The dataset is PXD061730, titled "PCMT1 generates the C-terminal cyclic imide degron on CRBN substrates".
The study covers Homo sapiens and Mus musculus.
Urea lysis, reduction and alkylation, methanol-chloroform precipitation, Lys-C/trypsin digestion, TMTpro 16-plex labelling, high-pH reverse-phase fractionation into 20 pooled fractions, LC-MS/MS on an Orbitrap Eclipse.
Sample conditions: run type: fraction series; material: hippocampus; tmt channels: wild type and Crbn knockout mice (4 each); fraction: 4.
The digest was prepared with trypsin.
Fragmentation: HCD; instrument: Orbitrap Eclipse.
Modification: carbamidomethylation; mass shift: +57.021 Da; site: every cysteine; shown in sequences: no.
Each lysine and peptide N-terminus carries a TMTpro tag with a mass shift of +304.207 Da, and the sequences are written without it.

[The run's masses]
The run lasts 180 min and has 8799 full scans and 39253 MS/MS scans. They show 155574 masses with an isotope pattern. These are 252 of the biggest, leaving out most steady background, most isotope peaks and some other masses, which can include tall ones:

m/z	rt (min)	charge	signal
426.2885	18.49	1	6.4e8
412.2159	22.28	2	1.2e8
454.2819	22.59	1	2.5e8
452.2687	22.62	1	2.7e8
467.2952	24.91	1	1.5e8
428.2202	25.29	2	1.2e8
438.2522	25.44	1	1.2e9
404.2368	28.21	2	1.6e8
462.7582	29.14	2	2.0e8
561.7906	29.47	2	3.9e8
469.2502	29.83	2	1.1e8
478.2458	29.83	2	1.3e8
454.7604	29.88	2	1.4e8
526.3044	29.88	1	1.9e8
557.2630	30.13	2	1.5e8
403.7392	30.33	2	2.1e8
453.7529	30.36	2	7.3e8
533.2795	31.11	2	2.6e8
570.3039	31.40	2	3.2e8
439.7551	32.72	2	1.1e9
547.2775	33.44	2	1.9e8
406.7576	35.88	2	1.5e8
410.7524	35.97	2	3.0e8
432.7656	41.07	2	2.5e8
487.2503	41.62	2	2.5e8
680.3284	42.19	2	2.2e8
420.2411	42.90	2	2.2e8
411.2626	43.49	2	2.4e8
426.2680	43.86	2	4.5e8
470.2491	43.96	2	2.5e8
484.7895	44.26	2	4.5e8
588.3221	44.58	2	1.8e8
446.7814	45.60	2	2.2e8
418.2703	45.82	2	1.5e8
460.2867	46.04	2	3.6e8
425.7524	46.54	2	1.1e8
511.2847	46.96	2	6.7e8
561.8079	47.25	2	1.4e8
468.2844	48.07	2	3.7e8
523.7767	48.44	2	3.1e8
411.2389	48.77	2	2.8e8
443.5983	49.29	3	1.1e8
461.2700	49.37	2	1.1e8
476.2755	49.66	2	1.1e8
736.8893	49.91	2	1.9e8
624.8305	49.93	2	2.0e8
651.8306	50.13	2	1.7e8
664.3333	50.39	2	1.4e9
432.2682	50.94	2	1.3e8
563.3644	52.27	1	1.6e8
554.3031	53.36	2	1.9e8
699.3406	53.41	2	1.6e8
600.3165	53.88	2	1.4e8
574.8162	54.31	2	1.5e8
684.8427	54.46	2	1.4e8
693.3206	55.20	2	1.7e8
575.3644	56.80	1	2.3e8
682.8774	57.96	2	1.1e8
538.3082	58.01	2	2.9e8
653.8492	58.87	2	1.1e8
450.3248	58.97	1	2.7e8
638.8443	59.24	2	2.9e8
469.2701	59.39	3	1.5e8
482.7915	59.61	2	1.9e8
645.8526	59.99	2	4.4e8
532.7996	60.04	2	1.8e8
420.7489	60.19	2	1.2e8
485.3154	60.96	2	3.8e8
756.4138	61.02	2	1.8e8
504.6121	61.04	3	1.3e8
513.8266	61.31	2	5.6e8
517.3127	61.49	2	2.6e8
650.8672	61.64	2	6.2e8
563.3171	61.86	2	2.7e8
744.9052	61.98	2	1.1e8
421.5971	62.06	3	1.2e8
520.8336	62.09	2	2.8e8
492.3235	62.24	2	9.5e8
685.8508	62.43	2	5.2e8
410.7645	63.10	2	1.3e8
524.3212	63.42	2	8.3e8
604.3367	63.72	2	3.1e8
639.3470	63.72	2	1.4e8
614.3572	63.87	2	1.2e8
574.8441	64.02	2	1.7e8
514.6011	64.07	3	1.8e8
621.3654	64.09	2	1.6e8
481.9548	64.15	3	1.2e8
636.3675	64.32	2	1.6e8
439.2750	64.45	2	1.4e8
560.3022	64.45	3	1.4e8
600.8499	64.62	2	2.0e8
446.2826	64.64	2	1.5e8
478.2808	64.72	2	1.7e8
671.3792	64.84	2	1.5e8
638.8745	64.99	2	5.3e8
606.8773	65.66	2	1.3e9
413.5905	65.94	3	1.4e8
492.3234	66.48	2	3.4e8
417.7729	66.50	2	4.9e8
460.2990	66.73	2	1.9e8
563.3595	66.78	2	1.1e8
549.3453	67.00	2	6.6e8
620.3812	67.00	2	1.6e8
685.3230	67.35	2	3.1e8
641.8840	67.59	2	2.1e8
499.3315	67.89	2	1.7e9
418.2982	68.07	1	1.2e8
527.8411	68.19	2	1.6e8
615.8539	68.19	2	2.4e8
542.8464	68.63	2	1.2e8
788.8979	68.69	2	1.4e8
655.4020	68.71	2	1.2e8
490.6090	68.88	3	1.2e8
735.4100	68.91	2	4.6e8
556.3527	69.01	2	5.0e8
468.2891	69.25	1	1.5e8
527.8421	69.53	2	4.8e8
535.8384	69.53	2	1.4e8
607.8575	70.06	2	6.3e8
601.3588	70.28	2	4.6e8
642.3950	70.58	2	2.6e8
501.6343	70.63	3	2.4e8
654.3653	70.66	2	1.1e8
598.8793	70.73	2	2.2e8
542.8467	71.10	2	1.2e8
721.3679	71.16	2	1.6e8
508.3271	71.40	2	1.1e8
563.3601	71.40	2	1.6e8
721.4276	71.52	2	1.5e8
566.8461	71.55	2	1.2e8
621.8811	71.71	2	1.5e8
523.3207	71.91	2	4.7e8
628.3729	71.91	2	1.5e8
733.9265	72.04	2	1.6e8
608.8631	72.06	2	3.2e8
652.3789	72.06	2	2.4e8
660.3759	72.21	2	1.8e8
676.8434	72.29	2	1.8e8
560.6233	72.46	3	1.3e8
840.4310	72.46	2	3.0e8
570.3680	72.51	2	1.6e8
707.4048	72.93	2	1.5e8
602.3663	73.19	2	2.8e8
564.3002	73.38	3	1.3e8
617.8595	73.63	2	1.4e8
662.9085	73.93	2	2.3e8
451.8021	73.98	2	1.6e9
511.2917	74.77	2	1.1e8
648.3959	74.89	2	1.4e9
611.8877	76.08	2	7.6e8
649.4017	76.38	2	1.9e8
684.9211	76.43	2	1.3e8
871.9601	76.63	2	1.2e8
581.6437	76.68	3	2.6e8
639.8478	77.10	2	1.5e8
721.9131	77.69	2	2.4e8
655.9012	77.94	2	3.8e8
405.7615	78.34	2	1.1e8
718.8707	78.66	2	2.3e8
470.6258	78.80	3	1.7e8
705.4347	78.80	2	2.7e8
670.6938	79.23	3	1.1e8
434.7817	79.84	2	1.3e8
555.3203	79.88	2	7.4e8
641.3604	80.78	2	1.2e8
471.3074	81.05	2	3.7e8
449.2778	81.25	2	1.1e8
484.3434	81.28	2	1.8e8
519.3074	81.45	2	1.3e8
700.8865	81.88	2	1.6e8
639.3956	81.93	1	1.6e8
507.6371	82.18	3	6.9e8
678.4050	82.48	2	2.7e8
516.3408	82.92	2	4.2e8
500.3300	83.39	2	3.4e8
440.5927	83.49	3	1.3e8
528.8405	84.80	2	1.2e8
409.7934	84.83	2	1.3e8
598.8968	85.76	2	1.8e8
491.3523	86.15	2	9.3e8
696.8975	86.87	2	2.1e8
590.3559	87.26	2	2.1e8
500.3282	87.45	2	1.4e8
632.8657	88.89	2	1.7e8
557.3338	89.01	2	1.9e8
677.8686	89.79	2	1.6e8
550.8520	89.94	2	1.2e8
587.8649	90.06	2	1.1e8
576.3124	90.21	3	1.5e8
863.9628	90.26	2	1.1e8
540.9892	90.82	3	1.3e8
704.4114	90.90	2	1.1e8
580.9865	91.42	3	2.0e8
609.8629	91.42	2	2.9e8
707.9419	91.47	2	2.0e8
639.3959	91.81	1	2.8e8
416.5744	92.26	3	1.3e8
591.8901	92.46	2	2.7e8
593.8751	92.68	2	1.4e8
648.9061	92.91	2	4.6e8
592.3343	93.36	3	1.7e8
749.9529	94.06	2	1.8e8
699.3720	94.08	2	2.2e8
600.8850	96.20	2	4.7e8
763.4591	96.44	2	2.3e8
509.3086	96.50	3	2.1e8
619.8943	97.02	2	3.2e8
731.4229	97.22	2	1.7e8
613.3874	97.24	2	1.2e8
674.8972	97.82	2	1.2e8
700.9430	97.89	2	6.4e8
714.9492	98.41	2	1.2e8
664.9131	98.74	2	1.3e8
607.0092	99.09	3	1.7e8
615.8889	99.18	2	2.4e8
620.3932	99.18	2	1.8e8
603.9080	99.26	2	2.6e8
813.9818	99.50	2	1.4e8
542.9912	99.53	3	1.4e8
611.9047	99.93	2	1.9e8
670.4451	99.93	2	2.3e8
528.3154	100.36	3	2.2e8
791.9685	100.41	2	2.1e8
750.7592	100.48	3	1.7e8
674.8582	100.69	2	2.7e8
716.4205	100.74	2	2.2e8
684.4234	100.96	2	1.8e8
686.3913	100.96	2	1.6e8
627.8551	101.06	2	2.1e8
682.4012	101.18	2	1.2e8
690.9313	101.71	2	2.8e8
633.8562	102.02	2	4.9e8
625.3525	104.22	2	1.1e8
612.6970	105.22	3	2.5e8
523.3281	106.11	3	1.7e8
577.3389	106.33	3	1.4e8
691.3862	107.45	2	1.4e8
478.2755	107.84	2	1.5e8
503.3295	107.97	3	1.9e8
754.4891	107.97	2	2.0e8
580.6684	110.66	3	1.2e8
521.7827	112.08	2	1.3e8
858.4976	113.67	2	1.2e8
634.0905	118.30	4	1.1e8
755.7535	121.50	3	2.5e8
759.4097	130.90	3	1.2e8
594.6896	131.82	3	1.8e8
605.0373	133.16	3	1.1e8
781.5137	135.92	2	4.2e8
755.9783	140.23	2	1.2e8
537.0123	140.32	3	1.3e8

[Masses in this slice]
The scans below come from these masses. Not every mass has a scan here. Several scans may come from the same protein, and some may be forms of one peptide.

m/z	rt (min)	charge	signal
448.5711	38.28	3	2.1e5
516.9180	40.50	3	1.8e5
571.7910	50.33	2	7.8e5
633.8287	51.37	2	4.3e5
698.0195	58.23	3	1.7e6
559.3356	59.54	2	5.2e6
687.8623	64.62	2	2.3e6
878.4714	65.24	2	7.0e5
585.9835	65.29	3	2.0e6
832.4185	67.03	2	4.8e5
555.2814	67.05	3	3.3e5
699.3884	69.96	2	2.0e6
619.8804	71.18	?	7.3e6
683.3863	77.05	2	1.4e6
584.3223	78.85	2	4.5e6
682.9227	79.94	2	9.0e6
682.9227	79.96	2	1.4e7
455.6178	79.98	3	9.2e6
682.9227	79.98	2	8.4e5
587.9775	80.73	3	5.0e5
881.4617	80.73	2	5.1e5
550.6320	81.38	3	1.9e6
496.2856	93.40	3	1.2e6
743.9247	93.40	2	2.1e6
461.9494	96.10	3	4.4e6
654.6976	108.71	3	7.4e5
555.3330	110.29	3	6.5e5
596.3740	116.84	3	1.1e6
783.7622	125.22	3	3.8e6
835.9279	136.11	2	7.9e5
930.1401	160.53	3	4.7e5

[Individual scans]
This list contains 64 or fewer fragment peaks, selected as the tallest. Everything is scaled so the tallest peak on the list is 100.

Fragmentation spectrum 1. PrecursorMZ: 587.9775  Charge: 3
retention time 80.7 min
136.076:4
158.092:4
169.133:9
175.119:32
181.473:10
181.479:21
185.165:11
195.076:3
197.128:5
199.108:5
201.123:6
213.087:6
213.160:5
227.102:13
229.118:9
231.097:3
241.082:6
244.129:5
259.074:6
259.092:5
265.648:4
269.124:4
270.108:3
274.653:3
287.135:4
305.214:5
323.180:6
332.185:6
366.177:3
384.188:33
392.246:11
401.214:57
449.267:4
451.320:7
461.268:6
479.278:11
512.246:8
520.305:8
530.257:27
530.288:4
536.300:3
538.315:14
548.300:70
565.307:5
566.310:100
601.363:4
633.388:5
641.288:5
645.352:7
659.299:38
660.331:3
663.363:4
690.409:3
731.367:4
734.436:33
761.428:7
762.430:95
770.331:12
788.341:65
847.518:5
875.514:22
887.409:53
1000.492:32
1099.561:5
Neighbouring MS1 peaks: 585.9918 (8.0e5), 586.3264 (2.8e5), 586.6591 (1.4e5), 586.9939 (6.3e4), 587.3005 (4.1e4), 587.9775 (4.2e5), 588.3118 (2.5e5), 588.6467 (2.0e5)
Annotation: 566.310 = b3; 762.430 = b5; 548.300 = b3-H2O; 788.341 = y6; 401.214 = y3; 887.409 = y7; 659.299 = y5; 734.436 = a5; 384.188 = y3-NH3; 1000.492 = y8; 175.119 = y1; 530.257 = y4; 875.514 = b6; 538.315 = a3; 227.102 = internal EP; 770.331 = y6-H2O; 185.165 = internal VL-CO; 479.278 = b2; 392.246 = b1; 169.133 = internal PV-CO; 229.118 = internal VE; 512.246 = y4-H2O; 645.352 = b4-H2O; 241.082 = internal EE-H2O; 201.123 = internal VE-CO; 461.268 = b2-H2O; 305.214 = tag ion; 847.518 = a6; 641.288 = y5-H2O; 197.128 = internal PV; 213.160 = internal VL; 259.092 = internal EE; 1099.561 = y9; 199.108 = internal EP-CO; 158.092 = y1-NH3; 287.135 = y2-NH3; 663.363 = b4; 231.097 = internal EE-CO
Interpretation: SSSPVLVEEEPER
Reliability: confident
From: Phosphatase and actin regulator 4 (Phactr4, Q501J7)

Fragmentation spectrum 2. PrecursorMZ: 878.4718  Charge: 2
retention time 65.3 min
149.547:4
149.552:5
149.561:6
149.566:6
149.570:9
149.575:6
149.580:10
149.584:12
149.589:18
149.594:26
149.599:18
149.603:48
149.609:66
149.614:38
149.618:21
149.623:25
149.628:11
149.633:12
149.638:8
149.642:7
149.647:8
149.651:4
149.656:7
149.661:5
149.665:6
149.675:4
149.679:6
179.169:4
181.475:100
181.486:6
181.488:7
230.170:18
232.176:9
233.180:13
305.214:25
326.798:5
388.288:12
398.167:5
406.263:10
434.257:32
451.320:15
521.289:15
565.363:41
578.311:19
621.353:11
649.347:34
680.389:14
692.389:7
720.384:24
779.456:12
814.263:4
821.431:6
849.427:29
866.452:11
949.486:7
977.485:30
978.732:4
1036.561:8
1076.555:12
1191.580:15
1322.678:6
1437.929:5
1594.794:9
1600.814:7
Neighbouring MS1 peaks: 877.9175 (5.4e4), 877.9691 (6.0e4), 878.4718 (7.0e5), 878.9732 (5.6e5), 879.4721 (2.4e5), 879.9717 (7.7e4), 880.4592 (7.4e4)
Annotation: 565.363 = y2; 649.347 = b4; 434.257 = b1; 977.485 = b7; 849.427 = b6; 305.214 = tag ion; 720.384 = b5; 578.311 = b3; 1191.580 = b9; 451.320 = y1; 521.289 = b2; 680.389 = y3; 779.456 = y4; 1076.555 = b8; 621.353 = a4; 406.263 = a1; 1036.561 = y6; 949.486 = a7; 692.389 = a5; 821.431 = a6; 1322.678 = y10
Interpretation: ESGAAEQVDNK
Reliability: confident
From: Rabankyrin-5 (Ankfy1, Q810B6)

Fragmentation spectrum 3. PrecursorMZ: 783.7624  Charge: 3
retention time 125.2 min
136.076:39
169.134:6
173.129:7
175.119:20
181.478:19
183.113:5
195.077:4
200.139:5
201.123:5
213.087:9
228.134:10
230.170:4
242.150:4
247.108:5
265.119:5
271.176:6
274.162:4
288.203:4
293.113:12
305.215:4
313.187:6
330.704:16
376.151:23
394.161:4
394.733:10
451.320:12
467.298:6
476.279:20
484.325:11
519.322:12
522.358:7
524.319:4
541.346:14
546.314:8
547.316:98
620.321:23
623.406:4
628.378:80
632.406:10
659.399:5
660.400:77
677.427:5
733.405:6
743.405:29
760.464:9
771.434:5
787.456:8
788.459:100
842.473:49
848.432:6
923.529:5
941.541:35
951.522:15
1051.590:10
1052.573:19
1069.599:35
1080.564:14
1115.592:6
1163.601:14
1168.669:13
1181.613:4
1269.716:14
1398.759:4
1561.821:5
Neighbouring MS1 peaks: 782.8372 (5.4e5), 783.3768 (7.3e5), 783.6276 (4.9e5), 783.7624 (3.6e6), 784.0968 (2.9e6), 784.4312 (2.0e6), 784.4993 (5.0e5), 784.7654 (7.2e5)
Annotation: 788.459 = b5; 547.316 = b3; 628.378 = y6; 660.400 = b4; 842.473 = y8; 136.076 = immonium Y; 941.541 = y9; 1069.599 = y10; 743.405 = y7; 376.151 = internal YET-H2O; 476.279 = b2; 175.119 = y1; 1052.573 = y10-NH3; 951.522 = b6; 1163.601 = b8-H2O; 541.346 = y5; 1269.716 = y12; 1080.564 = b7; 1168.669 = y11; 519.322 = a3; 293.113 = internal YE; 484.325 = y4; 228.134 = internal VQ; 1051.590 = y10-H2O; 632.406 = a4; 760.464 = a5; 173.129 = internal TV-CO; 467.298 = y4-NH3; 271.176 = y5++; 313.187 = internal ALQ; 923.529 = y9-H2O; 265.119 = internal YE-CO; 183.113 = internal TV-H2O; 200.139 = internal VQ-CO; 1561.821 = y14; 201.123 = internal TV; 771.434 = b5-NH3; 305.215 = tag ion; 394.161 = internal YET; 242.150 = internal LQ; 1398.759 = y13; 288.203 = y2; 524.319 = y5-NH3; 1181.613 = b8
Interpretation: GNALQYETVQVVDSGPVLR
Reliability: confident
From: Plexin-A4 (Plxna4, Q80UG2)

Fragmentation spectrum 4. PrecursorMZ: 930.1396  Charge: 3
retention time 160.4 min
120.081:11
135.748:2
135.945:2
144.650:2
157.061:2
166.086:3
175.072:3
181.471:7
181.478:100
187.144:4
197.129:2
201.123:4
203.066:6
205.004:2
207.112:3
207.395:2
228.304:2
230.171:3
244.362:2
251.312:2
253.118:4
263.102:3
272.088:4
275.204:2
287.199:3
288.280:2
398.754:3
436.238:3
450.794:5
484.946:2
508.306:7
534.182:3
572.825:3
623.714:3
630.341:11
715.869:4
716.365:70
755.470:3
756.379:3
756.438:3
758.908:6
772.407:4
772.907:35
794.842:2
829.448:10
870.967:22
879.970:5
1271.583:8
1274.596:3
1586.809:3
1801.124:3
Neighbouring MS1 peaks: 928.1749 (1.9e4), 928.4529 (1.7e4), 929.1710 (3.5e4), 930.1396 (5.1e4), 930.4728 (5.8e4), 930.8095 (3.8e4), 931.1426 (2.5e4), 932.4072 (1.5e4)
Annotation: 716.365 = b7++; 772.907 = b8++; 870.967 = b10-H2O++; 630.341 = b5++; 120.081 = immonium F; 829.448 = b9++; 508.306 = b3++; 203.066 = internal DS; 879.970 = b10++; 450.794 = b2++; 253.118 = y2; 201.123 = internal LS; 263.102 = internal FD; 166.086 = y1; 175.072 = internal SS; 572.825 = b4++; 157.061 = internal SS-H2O
Interpretation: YKDEDGDLITIFDSSDLSF
Reliability: confident
From: TFG protein (Tfg, Q9Z1A1)

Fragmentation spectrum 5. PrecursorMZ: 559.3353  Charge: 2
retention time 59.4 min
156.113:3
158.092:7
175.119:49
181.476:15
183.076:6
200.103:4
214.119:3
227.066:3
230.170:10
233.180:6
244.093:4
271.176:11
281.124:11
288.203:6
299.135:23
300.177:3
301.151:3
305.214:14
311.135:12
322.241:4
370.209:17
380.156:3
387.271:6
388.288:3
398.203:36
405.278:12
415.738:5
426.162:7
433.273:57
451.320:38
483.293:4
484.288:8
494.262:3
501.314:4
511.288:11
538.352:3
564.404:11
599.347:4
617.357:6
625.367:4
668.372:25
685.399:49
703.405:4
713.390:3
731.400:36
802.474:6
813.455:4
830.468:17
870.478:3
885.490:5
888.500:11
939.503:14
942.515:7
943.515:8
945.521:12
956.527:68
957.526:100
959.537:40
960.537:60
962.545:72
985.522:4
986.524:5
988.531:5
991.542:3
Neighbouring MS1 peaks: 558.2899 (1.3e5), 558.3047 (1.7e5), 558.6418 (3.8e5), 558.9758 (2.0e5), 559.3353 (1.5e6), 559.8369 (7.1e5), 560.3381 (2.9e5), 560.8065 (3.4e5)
Annotation: 433.273 = b1; 175.119 = y1; 685.399 = y6; 731.400 = b4; 398.203 = internal PSNV; 668.372 = y6-NH3; 299.135 = internal PSN; 830.468 = b5; 305.214 = tag ion; 405.278 = a1; 511.288 = internal PSNVI; 271.176 = y2-NH3; 281.124 = internal PSN-H2O; 484.288 = y4-NH3; 158.092 = y1-NH3; 288.203 = y2; 802.474 = a5; 387.271 = y3; 617.357 = b3; 599.347 = b3-H2O; 501.314 = y4; 703.405 = a4; 713.390 = b4-H2O; 301.151 = internal SNV
Interpretation: QPSNVIR
Reliability: confident
From: SUZ RNA-binding domain-containing (Szrd1, Q6NXN1)

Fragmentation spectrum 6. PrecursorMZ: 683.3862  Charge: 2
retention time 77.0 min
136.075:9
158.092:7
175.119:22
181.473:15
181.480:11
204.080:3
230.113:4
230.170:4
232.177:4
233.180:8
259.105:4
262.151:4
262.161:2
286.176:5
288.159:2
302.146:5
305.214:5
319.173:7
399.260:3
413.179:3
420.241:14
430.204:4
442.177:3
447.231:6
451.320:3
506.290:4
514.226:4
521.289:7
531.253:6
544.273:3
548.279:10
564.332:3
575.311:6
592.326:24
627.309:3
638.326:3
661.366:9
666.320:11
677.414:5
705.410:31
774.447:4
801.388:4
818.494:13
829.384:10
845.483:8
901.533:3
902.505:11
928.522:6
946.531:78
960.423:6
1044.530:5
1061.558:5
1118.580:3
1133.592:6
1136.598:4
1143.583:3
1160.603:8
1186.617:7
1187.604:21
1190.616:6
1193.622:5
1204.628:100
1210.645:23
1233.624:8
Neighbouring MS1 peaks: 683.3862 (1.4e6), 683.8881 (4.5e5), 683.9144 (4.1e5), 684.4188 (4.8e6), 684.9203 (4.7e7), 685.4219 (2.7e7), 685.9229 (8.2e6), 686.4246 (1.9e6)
Annotation: 946.531 = y9; 705.410 = b4; 592.326 = b3; 175.119 = y1; 420.241 = b1; 818.494 = b5; 548.279 = y5; 661.366 = y6; 845.483 = y8; 319.173 = y3; 521.289 = b2; 158.092 = y1-NH3; 928.522 = y9-H2O; 447.231 = y4; 531.253 = y5-NH3; 305.214 = tag ion; 677.414 = a4; 286.176 = internal TAL; 302.146 = y3-NH3; 774.447 = y7; 430.204 = y4-NH3; 230.113 = internal TQ; 262.151 = y2; 564.332 = a3; 901.533 = b6-H2O; 399.260 = internal TALL
Interpretation: DTALLTQGSR
Reliability: confident
From: Rho GTPase-activating protein 20 (Arhgap20, Q6IFT4)

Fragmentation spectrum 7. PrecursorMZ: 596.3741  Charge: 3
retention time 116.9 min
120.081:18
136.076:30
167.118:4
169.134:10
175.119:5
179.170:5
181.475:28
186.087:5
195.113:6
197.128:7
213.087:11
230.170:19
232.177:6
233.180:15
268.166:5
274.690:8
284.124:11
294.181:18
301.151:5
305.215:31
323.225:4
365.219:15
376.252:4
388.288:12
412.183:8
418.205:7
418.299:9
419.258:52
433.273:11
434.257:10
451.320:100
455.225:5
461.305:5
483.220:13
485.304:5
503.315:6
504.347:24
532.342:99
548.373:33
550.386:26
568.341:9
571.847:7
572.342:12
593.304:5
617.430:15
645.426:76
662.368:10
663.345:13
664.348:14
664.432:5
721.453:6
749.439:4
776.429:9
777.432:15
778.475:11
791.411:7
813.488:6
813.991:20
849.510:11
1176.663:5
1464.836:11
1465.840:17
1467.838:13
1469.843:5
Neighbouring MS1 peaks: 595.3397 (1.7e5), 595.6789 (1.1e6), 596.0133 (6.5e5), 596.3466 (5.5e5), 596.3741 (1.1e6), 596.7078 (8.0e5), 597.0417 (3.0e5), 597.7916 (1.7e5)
Annotation: 451.320 = y1; 532.342 = b2; 645.426 = b3; 419.258 = b1; 305.215 = tag ion; 550.386 = y2; 504.347 = a2; 294.181 = internal PPV; 365.219 = internal PPVA; 617.430 = a3; 849.510 = y6; 778.475 = y5; 169.134 = internal PV-CO; 571.847 = y9++; 197.128 = internal PV; 721.453 = y4; 195.113 = internal PP; 186.087 = internal AGG; 268.166 = internal PVA; 664.432 = y3; 167.118 = internal PP-CO
Interpretation: NLIPPVAGGNVK
Reliability: confident
From: Plexin-A4 (Plxna4, Q80UG2)

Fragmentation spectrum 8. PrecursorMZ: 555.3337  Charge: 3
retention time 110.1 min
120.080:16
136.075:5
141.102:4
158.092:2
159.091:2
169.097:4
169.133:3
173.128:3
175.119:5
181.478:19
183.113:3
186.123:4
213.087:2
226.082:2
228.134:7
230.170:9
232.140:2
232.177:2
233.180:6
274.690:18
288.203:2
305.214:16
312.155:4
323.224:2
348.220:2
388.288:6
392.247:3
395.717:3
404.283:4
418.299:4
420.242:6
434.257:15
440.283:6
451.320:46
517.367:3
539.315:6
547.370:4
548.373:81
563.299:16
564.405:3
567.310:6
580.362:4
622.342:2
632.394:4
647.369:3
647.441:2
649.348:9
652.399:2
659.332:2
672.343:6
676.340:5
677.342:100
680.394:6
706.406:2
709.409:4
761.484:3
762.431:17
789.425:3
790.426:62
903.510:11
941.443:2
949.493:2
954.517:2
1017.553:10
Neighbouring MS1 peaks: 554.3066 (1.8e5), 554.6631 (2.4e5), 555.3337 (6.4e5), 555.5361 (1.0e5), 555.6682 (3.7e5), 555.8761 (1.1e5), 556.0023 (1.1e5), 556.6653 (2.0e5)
Annotation: 677.342 = b3; 548.373 = y2; 790.426 = b4; 451.320 = y1; 274.690 = y2++; 762.431 = a4; 305.214 = tag ion; 563.299 = b2; 434.257 = b1; 903.510 = b5; 1017.553 = b6; 649.348 = a3; 228.134 = internal NL; 761.484 = y4; 647.441 = y3; 659.332 = b3-H2O
Interpretation: EENLLNVPK
Reliability: confident
From: CREB-regulated transcription coactivator 3 (Crtc3, Q91X84)

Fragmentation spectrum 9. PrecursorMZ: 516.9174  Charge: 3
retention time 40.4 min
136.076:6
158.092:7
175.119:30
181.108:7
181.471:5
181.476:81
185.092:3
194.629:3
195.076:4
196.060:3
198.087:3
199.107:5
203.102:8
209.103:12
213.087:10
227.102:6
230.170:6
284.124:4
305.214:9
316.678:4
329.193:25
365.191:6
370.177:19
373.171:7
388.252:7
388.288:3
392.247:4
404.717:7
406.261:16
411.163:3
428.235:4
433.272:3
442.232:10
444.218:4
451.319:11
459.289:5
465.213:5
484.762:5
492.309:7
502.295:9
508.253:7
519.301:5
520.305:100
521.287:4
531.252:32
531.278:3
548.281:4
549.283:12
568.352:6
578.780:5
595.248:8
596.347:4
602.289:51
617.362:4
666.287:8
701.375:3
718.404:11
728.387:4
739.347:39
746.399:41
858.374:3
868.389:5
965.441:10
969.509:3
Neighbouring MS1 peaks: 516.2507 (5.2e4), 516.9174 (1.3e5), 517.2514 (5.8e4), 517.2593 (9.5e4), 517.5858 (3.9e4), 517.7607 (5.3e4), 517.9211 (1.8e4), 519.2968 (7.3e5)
Annotation: 520.305 = b2; 602.289 = y6-CH4SO; 746.399 = b4; 739.347 = y7-CH4SO; 531.252 = y5-CH4SO; 175.119 = y1; 329.193 = y3-CH4SO; 406.261 = b1; 718.404 = a4; 965.441 = y9-CH4SO; 442.232 = b5++; 502.295 = b2-H2O; 305.214 = tag ion; 666.287 = y6; 595.248 = y5; 158.092 = y1-NH3; 492.309 = a2; 868.389 = y8-CH4SO; 578.780 = b8++; 617.362 = b3; 444.218 = y4-CH4SO; 728.387 = b4-H2O; 411.163 = internal HASD
Interpretation: TNPEHASDAM[Oxidation]R
Reliability: confident
From: RNA-binding protein 3 (Rbm3, O89086)

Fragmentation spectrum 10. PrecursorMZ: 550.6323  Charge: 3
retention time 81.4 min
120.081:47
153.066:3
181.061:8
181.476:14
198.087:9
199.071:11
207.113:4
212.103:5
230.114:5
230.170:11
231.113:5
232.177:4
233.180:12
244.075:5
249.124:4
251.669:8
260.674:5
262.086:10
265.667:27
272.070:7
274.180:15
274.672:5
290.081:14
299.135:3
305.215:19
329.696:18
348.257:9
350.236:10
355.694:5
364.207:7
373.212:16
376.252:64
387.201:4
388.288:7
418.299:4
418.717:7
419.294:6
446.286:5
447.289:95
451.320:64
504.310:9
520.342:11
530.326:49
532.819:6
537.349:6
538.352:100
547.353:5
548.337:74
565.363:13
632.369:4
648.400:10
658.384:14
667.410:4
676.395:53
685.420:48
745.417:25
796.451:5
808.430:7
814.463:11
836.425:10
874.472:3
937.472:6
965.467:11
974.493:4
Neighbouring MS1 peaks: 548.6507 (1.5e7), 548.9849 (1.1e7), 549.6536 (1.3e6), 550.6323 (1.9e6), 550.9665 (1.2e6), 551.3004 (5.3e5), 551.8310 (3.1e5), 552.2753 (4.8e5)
Annotation: 538.352 = y2; 447.289 = b2; 548.337 = b3; 376.252 = b1; 451.320 = y1; 676.395 = b4; 530.326 = b3-H2O; 685.420 = y3; 120.081 = immonium F; 305.215 = tag ion; 290.081 = internal CE; 658.384 = b4-H2O; 520.342 = a3; 965.467 = b6; 814.463 = y4; 262.086 = internal CE-CO; 648.400 = a4; 836.425 = b5; 348.257 = a1; 272.070 = internal CE-H2O; 808.430 = a5; 419.294 = a2; 937.472 = a6; 212.103 = internal TQ-H2O; 230.114 = internal TQ; 796.451 = y4-H2O; 260.674 = y2-H2O++; 974.493 = y5; 667.410 = y3-H2O
Interpretation: AATQCEFSK
Reliability: confident
From: DCN1-like protein 2 (Dcun1d2, Q8BZJ7) (or a close relative)

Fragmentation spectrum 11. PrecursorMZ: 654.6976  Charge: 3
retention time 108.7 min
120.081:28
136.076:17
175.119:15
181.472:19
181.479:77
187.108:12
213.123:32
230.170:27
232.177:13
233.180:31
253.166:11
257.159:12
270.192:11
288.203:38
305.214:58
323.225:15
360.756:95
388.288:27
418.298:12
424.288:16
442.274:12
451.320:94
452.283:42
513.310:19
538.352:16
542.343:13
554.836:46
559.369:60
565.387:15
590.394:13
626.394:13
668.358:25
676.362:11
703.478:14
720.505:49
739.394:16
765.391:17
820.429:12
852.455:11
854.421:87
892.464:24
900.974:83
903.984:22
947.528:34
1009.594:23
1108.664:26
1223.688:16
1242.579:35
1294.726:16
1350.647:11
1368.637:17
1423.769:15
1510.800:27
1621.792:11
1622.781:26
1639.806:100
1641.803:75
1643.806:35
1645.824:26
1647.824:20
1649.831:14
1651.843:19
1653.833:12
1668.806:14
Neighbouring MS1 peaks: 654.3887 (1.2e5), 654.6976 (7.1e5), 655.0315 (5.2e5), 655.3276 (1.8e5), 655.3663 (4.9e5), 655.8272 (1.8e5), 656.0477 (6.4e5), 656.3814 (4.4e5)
Annotation: 360.756 = y3++; 451.320 = y1; 854.421 = b5; 305.214 = tag ion; 720.505 = y3; 554.836 = y7++; 452.283 = b1; 1242.579 = b9; 120.081 = immonium F; 1510.800 = y11; 1108.664 = y7; 668.358 = b3; 1009.594 = y6; 739.394 = b4; 1294.726 = y9; 1223.688 = y8; 424.288 = a1; 1423.769 = y10; 703.478 = y3-NH3; 590.394 = y2-NH3
Interpretation: FSEADVSSDLRK
Reliability: confident
From: Histone PARylation factor 1 (Hpf1, Q8CFE2)

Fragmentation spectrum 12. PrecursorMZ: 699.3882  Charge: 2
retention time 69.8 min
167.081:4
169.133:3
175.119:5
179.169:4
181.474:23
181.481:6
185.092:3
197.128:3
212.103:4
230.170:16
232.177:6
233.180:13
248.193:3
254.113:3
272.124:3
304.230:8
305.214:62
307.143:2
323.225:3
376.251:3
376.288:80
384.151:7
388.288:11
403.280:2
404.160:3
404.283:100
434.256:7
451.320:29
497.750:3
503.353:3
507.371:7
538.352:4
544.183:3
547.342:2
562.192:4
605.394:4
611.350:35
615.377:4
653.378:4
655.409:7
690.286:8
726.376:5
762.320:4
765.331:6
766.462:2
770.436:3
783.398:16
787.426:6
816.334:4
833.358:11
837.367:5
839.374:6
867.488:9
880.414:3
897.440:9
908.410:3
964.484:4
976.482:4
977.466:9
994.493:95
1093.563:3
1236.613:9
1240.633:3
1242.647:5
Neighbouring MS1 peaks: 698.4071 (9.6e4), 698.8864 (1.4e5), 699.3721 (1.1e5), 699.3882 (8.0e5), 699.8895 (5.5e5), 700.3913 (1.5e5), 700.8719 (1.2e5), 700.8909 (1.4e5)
Annotation: 404.283 = b1; 994.493 = y6; 376.288 = a1; 305.214 = tag ion; 611.350 = y2; 451.320 = y1; 783.398 = y4; 897.440 = y5; 977.466 = y6-NH3; 384.151 = internal PNGD; 787.426 = b5; 726.376 = y3; 976.482 = y6-H2O; 212.103 = internal PN; 615.377 = b3; 880.414 = y5-NH3; 497.750 = y6++; 544.183 = internal PNGDC
Interpretation: VPNGDCK
Reliability: confident
From: Angio-associated migratory cell protein (AAMP, Q13685, Homo sapiens)

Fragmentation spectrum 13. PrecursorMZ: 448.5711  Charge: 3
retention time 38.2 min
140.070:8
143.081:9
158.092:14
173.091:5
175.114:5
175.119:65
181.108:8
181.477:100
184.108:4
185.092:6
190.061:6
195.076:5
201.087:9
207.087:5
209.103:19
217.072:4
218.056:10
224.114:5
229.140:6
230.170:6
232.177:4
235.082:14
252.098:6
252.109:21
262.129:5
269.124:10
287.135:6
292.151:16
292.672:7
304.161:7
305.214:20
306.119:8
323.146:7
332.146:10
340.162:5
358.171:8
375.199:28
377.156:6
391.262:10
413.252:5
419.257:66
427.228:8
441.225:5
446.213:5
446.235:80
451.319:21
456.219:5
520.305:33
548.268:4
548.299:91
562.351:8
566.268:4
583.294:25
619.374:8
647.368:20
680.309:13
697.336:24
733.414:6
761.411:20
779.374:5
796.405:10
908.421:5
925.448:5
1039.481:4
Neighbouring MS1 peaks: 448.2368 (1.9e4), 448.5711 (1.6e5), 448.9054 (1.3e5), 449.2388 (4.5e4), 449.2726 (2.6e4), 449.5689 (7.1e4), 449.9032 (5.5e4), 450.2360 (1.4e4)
Annotation: 548.299 = b2; 446.235 = y4; 419.257 = b1; 175.119 = y1; 520.305 = a2; 375.199 = y3; 583.294 = y5; 697.336 = y6; 252.109 = internal NH; 305.214 = tag ion; 647.368 = b3; 761.411 = b4; 209.103 = internal HA; 292.151 = y5++; 158.092 = y1-NH3; 680.309 = y6-NH3; 796.405 = y7; 391.262 = a1; 143.081 = internal AA; 201.087 = internal AE; 358.171 = y3-NH3; 619.374 = a3; 181.108 = internal HA-CO; 304.161 = y2; 323.146 = internal NHA; 733.414 = a4; 287.135 = y2-NH3; 908.421 = y8-NH3; 779.374 = y7-NH3; 224.114 = internal NH-CO; 925.448 = y8; 441.225 = b5-NH3++; 173.091 = internal AE-CO; 566.268 = y5-NH3
Interpretation: NEVNHAAER
Reliability: confident
From: Leucine-rich repeat-containing protein 1 (Lrrc1, Q80VQ1)

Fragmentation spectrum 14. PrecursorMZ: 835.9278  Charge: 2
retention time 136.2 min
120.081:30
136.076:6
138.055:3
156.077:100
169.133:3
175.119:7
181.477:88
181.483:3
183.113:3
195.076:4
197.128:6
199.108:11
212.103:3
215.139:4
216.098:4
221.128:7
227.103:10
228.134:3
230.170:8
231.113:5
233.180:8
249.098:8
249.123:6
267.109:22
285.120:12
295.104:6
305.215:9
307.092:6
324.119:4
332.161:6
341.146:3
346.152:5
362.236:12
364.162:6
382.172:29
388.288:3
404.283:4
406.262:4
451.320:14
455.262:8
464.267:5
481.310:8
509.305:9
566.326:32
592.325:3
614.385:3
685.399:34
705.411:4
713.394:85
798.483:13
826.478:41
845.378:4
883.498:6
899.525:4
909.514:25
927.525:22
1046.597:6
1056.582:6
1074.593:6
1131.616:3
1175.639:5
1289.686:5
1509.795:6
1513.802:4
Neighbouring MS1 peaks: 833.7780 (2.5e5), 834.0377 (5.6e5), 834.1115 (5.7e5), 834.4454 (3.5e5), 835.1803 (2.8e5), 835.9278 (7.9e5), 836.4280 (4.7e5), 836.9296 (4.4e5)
Annotation: 156.077 = y1; 713.394 = b4; 826.478 = b5; 685.399 = a4; 566.326 = b3; 120.081 = immonium F; 382.172 = y3; 909.514 = b6-H2O; 927.525 = b6; 267.109 = y2-H2O; 798.483 = a5; 362.236 = b1; 285.120 = y2; 199.108 = internal PE-CO; 227.103 = internal PE; 509.305 = b2; 305.215 = tag ion; 481.310 = a2; 221.128 = internal TF-CO; 364.162 = y3-H2O; 1074.593 = b7; 1046.597 = a7; 249.123 = internal TF; 197.128 = internal IT-H2O; 1056.582 = b7-H2O; 1289.686 = b9; 1175.639 = b8; 231.113 = internal TF-H2O; 216.098 = internal TN; 215.139 = internal IT; 845.378 = y7; 899.525 = a6; 212.103 = internal NP; 341.146 = internal NPE
Interpretation: GFGFITFTNPEH
Reliability: confident
From: RNA-binding protein 3 (Rbm3, O89086)

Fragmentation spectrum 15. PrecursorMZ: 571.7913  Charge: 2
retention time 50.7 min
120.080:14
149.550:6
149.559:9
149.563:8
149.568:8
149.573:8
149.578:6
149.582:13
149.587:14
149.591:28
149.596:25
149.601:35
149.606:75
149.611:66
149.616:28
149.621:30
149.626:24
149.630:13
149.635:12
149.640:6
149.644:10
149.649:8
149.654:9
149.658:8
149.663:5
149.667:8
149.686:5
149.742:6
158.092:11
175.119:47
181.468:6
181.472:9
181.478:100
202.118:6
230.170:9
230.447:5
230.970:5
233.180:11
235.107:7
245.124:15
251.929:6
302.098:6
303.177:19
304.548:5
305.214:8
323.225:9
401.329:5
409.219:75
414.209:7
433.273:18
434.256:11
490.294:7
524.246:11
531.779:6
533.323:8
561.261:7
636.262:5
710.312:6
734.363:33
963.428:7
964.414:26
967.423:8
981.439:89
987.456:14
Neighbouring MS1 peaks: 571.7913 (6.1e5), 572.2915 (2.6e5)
Annotation: 409.219 = y3; 175.119 = y1; 734.363 = b4; 433.273 = b1; 245.124 = y2-NH3; 120.080 = immonium F; 158.092 = y1-NH3; 524.246 = y4; 305.214 = tag ion; 490.294 = b2; 302.098 = internal GED; 710.312 = y6; 636.262 = y5-NH3
Interpretation: QGEDFSR
Reliability: probable
From: Golgi integral membrane protein 4 (Golim4, Q8BXA1)

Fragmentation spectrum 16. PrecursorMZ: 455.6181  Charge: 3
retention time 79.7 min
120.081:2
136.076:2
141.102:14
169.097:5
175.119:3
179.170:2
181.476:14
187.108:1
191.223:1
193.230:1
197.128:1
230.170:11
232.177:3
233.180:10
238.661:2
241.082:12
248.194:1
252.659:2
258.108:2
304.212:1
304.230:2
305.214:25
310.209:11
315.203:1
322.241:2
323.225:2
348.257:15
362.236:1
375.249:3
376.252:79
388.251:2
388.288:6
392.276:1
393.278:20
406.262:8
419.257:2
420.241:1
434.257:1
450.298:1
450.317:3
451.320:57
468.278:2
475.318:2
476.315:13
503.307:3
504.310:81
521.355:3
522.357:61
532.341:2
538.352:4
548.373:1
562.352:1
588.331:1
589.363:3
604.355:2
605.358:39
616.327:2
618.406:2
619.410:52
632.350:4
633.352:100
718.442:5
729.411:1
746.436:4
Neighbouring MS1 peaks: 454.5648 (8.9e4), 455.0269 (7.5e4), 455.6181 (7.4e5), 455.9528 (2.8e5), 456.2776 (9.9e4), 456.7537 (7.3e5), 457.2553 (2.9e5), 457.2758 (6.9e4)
Annotation: 633.352 = b3; 504.310 = b2; 376.252 = b1; 522.357 = y2; 451.320 = y1; 619.410 = y3; 605.358 = a3; 305.214 = tag ion; 348.257 = a1; 141.102 = internal PA-CO; 476.315 = a2; 310.209 = y3++; 169.097 = internal PA; 718.442 = a4; 746.436 = b4; 616.327 = b3-NH3; 258.108 = internal QE; 729.411 = b4-NH3
Interpretation: AQELPAK
Reliability: probable
From: Isoform 4 of Synaptotagmin-7 (Syt7, Q9R0N7-4) (or a close relative)

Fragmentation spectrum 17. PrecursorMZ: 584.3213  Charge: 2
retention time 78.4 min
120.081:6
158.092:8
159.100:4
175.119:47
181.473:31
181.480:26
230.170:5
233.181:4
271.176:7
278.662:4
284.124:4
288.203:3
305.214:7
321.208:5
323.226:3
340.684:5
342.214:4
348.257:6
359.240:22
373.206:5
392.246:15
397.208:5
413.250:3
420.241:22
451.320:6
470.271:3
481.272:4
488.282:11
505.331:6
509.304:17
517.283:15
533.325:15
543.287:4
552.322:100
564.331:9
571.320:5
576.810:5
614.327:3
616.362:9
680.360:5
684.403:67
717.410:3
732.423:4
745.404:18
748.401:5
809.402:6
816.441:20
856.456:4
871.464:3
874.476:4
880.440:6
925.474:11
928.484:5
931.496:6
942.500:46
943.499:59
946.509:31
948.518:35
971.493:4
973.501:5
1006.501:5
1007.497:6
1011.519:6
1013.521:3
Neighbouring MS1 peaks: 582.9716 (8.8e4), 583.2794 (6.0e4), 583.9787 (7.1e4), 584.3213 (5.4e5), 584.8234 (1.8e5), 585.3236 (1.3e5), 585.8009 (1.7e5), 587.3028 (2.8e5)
Annotation: 552.322 = p-CH4SO++; 684.403 = y6-CH4SO; 175.119 = y1; 359.240 = y3; 420.241 = b1; 816.441 = b5-CH4SO; 745.404 = b4-CH4SO; 392.246 = a1; 533.325 = b2; 488.282 = y4; 616.362 = b3-CH4SO; 158.092 = y1-NH3; 305.214 = tag ion; 271.176 = y2-NH3; 505.331 = a2; 880.440 = b5; 809.402 = b4; 748.401 = y6; 571.320 = y5-CH4SO; 680.360 = b3; 342.214 = y3-NH3; 288.203 = y2; 470.271 = y4-H2O
Interpretation: DLM[Oxidation]EAIR
Reliability: confident
From: Migration and invasion enhancer 1 (Mien1, Q9CQ86)

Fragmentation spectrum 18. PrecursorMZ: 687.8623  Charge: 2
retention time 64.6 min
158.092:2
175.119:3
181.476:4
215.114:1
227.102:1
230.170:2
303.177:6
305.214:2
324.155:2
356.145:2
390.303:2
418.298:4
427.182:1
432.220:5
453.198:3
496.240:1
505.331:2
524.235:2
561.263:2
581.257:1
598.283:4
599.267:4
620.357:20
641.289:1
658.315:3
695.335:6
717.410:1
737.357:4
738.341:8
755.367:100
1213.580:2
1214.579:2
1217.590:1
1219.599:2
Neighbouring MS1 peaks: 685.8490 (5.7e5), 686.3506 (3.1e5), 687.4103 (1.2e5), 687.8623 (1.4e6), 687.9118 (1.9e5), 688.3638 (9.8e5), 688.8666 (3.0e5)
Annotation: 755.367 = y7; 620.357 = b3; 738.341 = y7-NH3; 303.177 = y3; 432.220 = y4; 737.357 = y7-H2O; 418.298 = b1; 453.198 = internal PPEE; 175.119 = y1; 658.315 = y6; 305.214 = tag ion; 390.303 = a1; 356.145 = internal PEE; 324.155 = internal PPE; 505.331 = b2; 158.092 = y1-NH3; 524.235 = internal PPEEA; 561.263 = y5; 581.257 = internal PPEEAG; 215.114 = y2-NH3; 227.102 = internal PE; 641.289 = y6-NH3; 717.410 = b4; 427.182 = internal PEEA
Interpretation: LSDPPEEAGR
Reliability: confident
From: COX assembly mitochondrial protein 2 homolog (Cmc2, Q8K199)

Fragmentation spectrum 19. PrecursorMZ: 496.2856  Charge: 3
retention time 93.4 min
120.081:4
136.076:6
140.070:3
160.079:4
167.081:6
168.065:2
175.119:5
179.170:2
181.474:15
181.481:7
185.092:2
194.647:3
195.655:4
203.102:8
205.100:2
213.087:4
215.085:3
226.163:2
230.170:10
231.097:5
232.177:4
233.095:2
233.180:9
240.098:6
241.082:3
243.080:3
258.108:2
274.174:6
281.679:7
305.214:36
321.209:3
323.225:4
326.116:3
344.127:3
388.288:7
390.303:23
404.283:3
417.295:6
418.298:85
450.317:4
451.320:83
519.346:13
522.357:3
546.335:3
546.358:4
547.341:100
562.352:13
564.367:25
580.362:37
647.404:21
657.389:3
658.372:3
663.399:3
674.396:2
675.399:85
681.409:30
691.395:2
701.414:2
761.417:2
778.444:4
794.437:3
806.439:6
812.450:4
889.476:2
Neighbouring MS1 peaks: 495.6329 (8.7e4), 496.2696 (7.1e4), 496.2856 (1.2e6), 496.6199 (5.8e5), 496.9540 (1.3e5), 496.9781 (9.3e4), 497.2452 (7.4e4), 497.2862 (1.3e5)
Annotation: 547.341 = b2; 418.298 = b1; 675.399 = b3; 451.320 = y1; 580.362 = y2; 305.214 = tag ion; 681.409 = y3; 390.303 = a1; 647.404 = a3; 519.346 = a2; 562.352 = y2-H2O; 203.102 = internal TE-CO; 281.679 = y2-H2O++; 806.439 = b4; 240.098 = internal EQ-H2O; 231.097 = internal TE; 213.087 = internal TE-H2O; 778.444 = a4; 812.450 = y4; 215.085 = internal MT-H2O; 663.399 = y3-H2O; 657.389 = b3-H2O; 658.372 = b3-NH3; 794.437 = y4-H2O; 205.100 = internal MT-CO; 233.095 = internal MT; 889.476 = b5-H2O; 258.108 = internal EQ; 226.163 = y1++
Interpretation: LEQMTEK
Reliability: confident
From: RNA polymerase-associated protein RTF1 homolog (Rtf1, A2AQ19)

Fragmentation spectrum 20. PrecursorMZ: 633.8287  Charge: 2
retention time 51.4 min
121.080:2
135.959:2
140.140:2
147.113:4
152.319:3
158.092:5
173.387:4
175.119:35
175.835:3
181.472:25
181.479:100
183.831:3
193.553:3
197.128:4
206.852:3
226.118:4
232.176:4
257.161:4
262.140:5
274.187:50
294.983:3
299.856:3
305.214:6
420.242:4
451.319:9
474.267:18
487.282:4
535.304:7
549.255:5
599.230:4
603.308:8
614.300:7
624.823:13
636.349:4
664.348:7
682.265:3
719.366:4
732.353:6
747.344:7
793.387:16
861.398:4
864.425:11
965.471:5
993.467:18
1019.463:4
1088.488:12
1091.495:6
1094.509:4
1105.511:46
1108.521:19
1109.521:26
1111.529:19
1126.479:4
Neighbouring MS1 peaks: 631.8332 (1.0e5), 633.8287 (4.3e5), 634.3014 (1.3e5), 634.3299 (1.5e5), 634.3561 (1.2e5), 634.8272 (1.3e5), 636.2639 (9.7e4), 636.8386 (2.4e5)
Annotation: 274.187 = y2; 175.119 = y1; 474.267 = y4; 993.467 = b6; 793.387 = b4; 624.823 = p-H2O++; 864.425 = b5; 603.308 = y5; 664.348 = b3; 535.304 = b2; 732.353 = y6; 305.214 = tag ion; 158.092 = y1-NH3; 965.471 = a6; 257.161 = y2-NH3; 861.398 = y7; 636.349 = a3
Interpretation: TEEEAEVR
Reliability: confident
From: Pinin (Pnn, O35691)

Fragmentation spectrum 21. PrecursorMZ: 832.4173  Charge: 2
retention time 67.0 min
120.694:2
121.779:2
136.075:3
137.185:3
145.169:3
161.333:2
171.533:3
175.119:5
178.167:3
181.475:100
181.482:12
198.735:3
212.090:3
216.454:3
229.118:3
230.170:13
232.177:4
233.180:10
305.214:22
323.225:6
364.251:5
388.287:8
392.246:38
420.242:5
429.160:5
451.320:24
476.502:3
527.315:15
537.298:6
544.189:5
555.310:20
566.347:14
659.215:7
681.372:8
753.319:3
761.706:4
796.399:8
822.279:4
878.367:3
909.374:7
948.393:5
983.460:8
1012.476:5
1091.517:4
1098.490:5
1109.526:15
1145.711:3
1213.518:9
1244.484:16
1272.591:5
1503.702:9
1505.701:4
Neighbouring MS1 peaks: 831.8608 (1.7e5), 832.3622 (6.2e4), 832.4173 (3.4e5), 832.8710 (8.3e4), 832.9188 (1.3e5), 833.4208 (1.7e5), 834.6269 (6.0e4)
Annotation: 392.246 = b1; 451.320 = y1; 305.214 = tag ion; 555.310 = b2; 1109.526 = y7; 527.315 = a2; 566.347 = y2; 1213.518 = b8; 983.460 = b6; 681.372 = y3; 796.399 = y4; 659.215 = internal PSEDDD; 537.298 = b2-H2O; 429.160 = internal PSED; 364.251 = a1; 1012.476 = y6; 544.189 = internal PSEDD; 1272.591 = y8; 1098.490 = b7; 1091.517 = y7-H2O; 136.075 = immonium Y
Interpretation: SYPSEDDDK
Reliability: confident
From: Chromobox protein homolog 1 (Cbx1, P83917)

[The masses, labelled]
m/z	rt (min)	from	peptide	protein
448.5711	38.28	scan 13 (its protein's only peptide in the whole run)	NEVNHAAER	Lrrc1 (rests on one peptide)
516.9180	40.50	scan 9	TNPEHASDAM[Oxidation]R	Rbm3
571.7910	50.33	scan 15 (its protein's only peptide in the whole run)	QGEDFSR	Golim4 (rests on one peptide)
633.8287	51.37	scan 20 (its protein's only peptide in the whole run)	TEEEAEVR	Pnn (rests on one peptide)
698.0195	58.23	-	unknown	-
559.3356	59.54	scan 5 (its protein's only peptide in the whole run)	QPSNVIR	Szrd1 (rests on one peptide)
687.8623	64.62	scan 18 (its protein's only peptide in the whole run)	LSDPPEEAGR	Cmc2 (rests on one peptide)
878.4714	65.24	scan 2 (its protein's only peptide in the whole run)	ESGAAEQVDNK	Ankfy1 (rests on one peptide)
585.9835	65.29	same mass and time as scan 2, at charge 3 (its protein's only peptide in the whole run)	ESGAAEQVDNK	Ankfy1 (rests on one peptide)
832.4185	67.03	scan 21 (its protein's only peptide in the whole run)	SYPSEDDDK	Cbx1 (rests on one peptide)
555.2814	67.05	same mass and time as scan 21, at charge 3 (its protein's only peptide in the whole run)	SYPSEDDDK	Cbx1 (rests on one peptide)
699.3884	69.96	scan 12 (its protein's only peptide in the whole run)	VPNGDCK	AAMP (rests on one peptide)
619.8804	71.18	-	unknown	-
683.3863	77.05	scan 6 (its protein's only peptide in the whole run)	DTALLTQGSR	Arhgap20 (rests on one peptide)
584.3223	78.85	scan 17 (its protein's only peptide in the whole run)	DLM[Oxidation]EAIR	Mien1 (rests on one peptide)
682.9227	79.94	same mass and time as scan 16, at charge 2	AQELPAK	Syt7 (or a close relative)
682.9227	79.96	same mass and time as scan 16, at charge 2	AQELPAK	Syt7 (or a close relative)
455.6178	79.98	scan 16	AQELPAK	Syt7 (or a close relative)
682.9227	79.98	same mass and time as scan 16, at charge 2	AQELPAK	Syt7 (or a close relative)
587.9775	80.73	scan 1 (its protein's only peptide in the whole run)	SSSPVLVEEEPER	Phactr4 (rests on one peptide)
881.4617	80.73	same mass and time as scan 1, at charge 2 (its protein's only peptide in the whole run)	SSSPVLVEEEPER	Phactr4 (rests on one peptide)
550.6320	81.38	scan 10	AATQCEFSK	Dcun1d2 (or a close relative)
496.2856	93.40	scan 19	LEQMTEK	Rtf1
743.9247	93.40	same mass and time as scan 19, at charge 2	LEQMTEK	Rtf1
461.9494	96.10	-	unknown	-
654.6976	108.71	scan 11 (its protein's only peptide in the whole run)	FSEADVSSDLRK	Hpf1 (rests on one peptide)
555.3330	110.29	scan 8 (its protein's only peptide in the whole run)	EENLLNVPK	Crtc3 (rests on one peptide)
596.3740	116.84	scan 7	NLIPPVAGGNVK	Plxna4
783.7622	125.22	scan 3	GNALQYETVQVVDSGPVLR	Plxna4
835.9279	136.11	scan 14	GFGFITFTNPEH	Rbm3
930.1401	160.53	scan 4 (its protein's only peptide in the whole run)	YKDEDGDLITIFDSSDLSF	Tfg (rests on one peptide)

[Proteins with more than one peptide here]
- Scans 3 and 7: 2 peptides of Plexin-A4 (Plxna4, Q80UG2). These scans cover residues 464-482 and 1166-1177 of its 1893 residues.
- Scans 9 and 14: 2 peptides of RNA-binding protein 3 (Rbm3, O89086). These scans cover residues 48-65 of its 153 residues.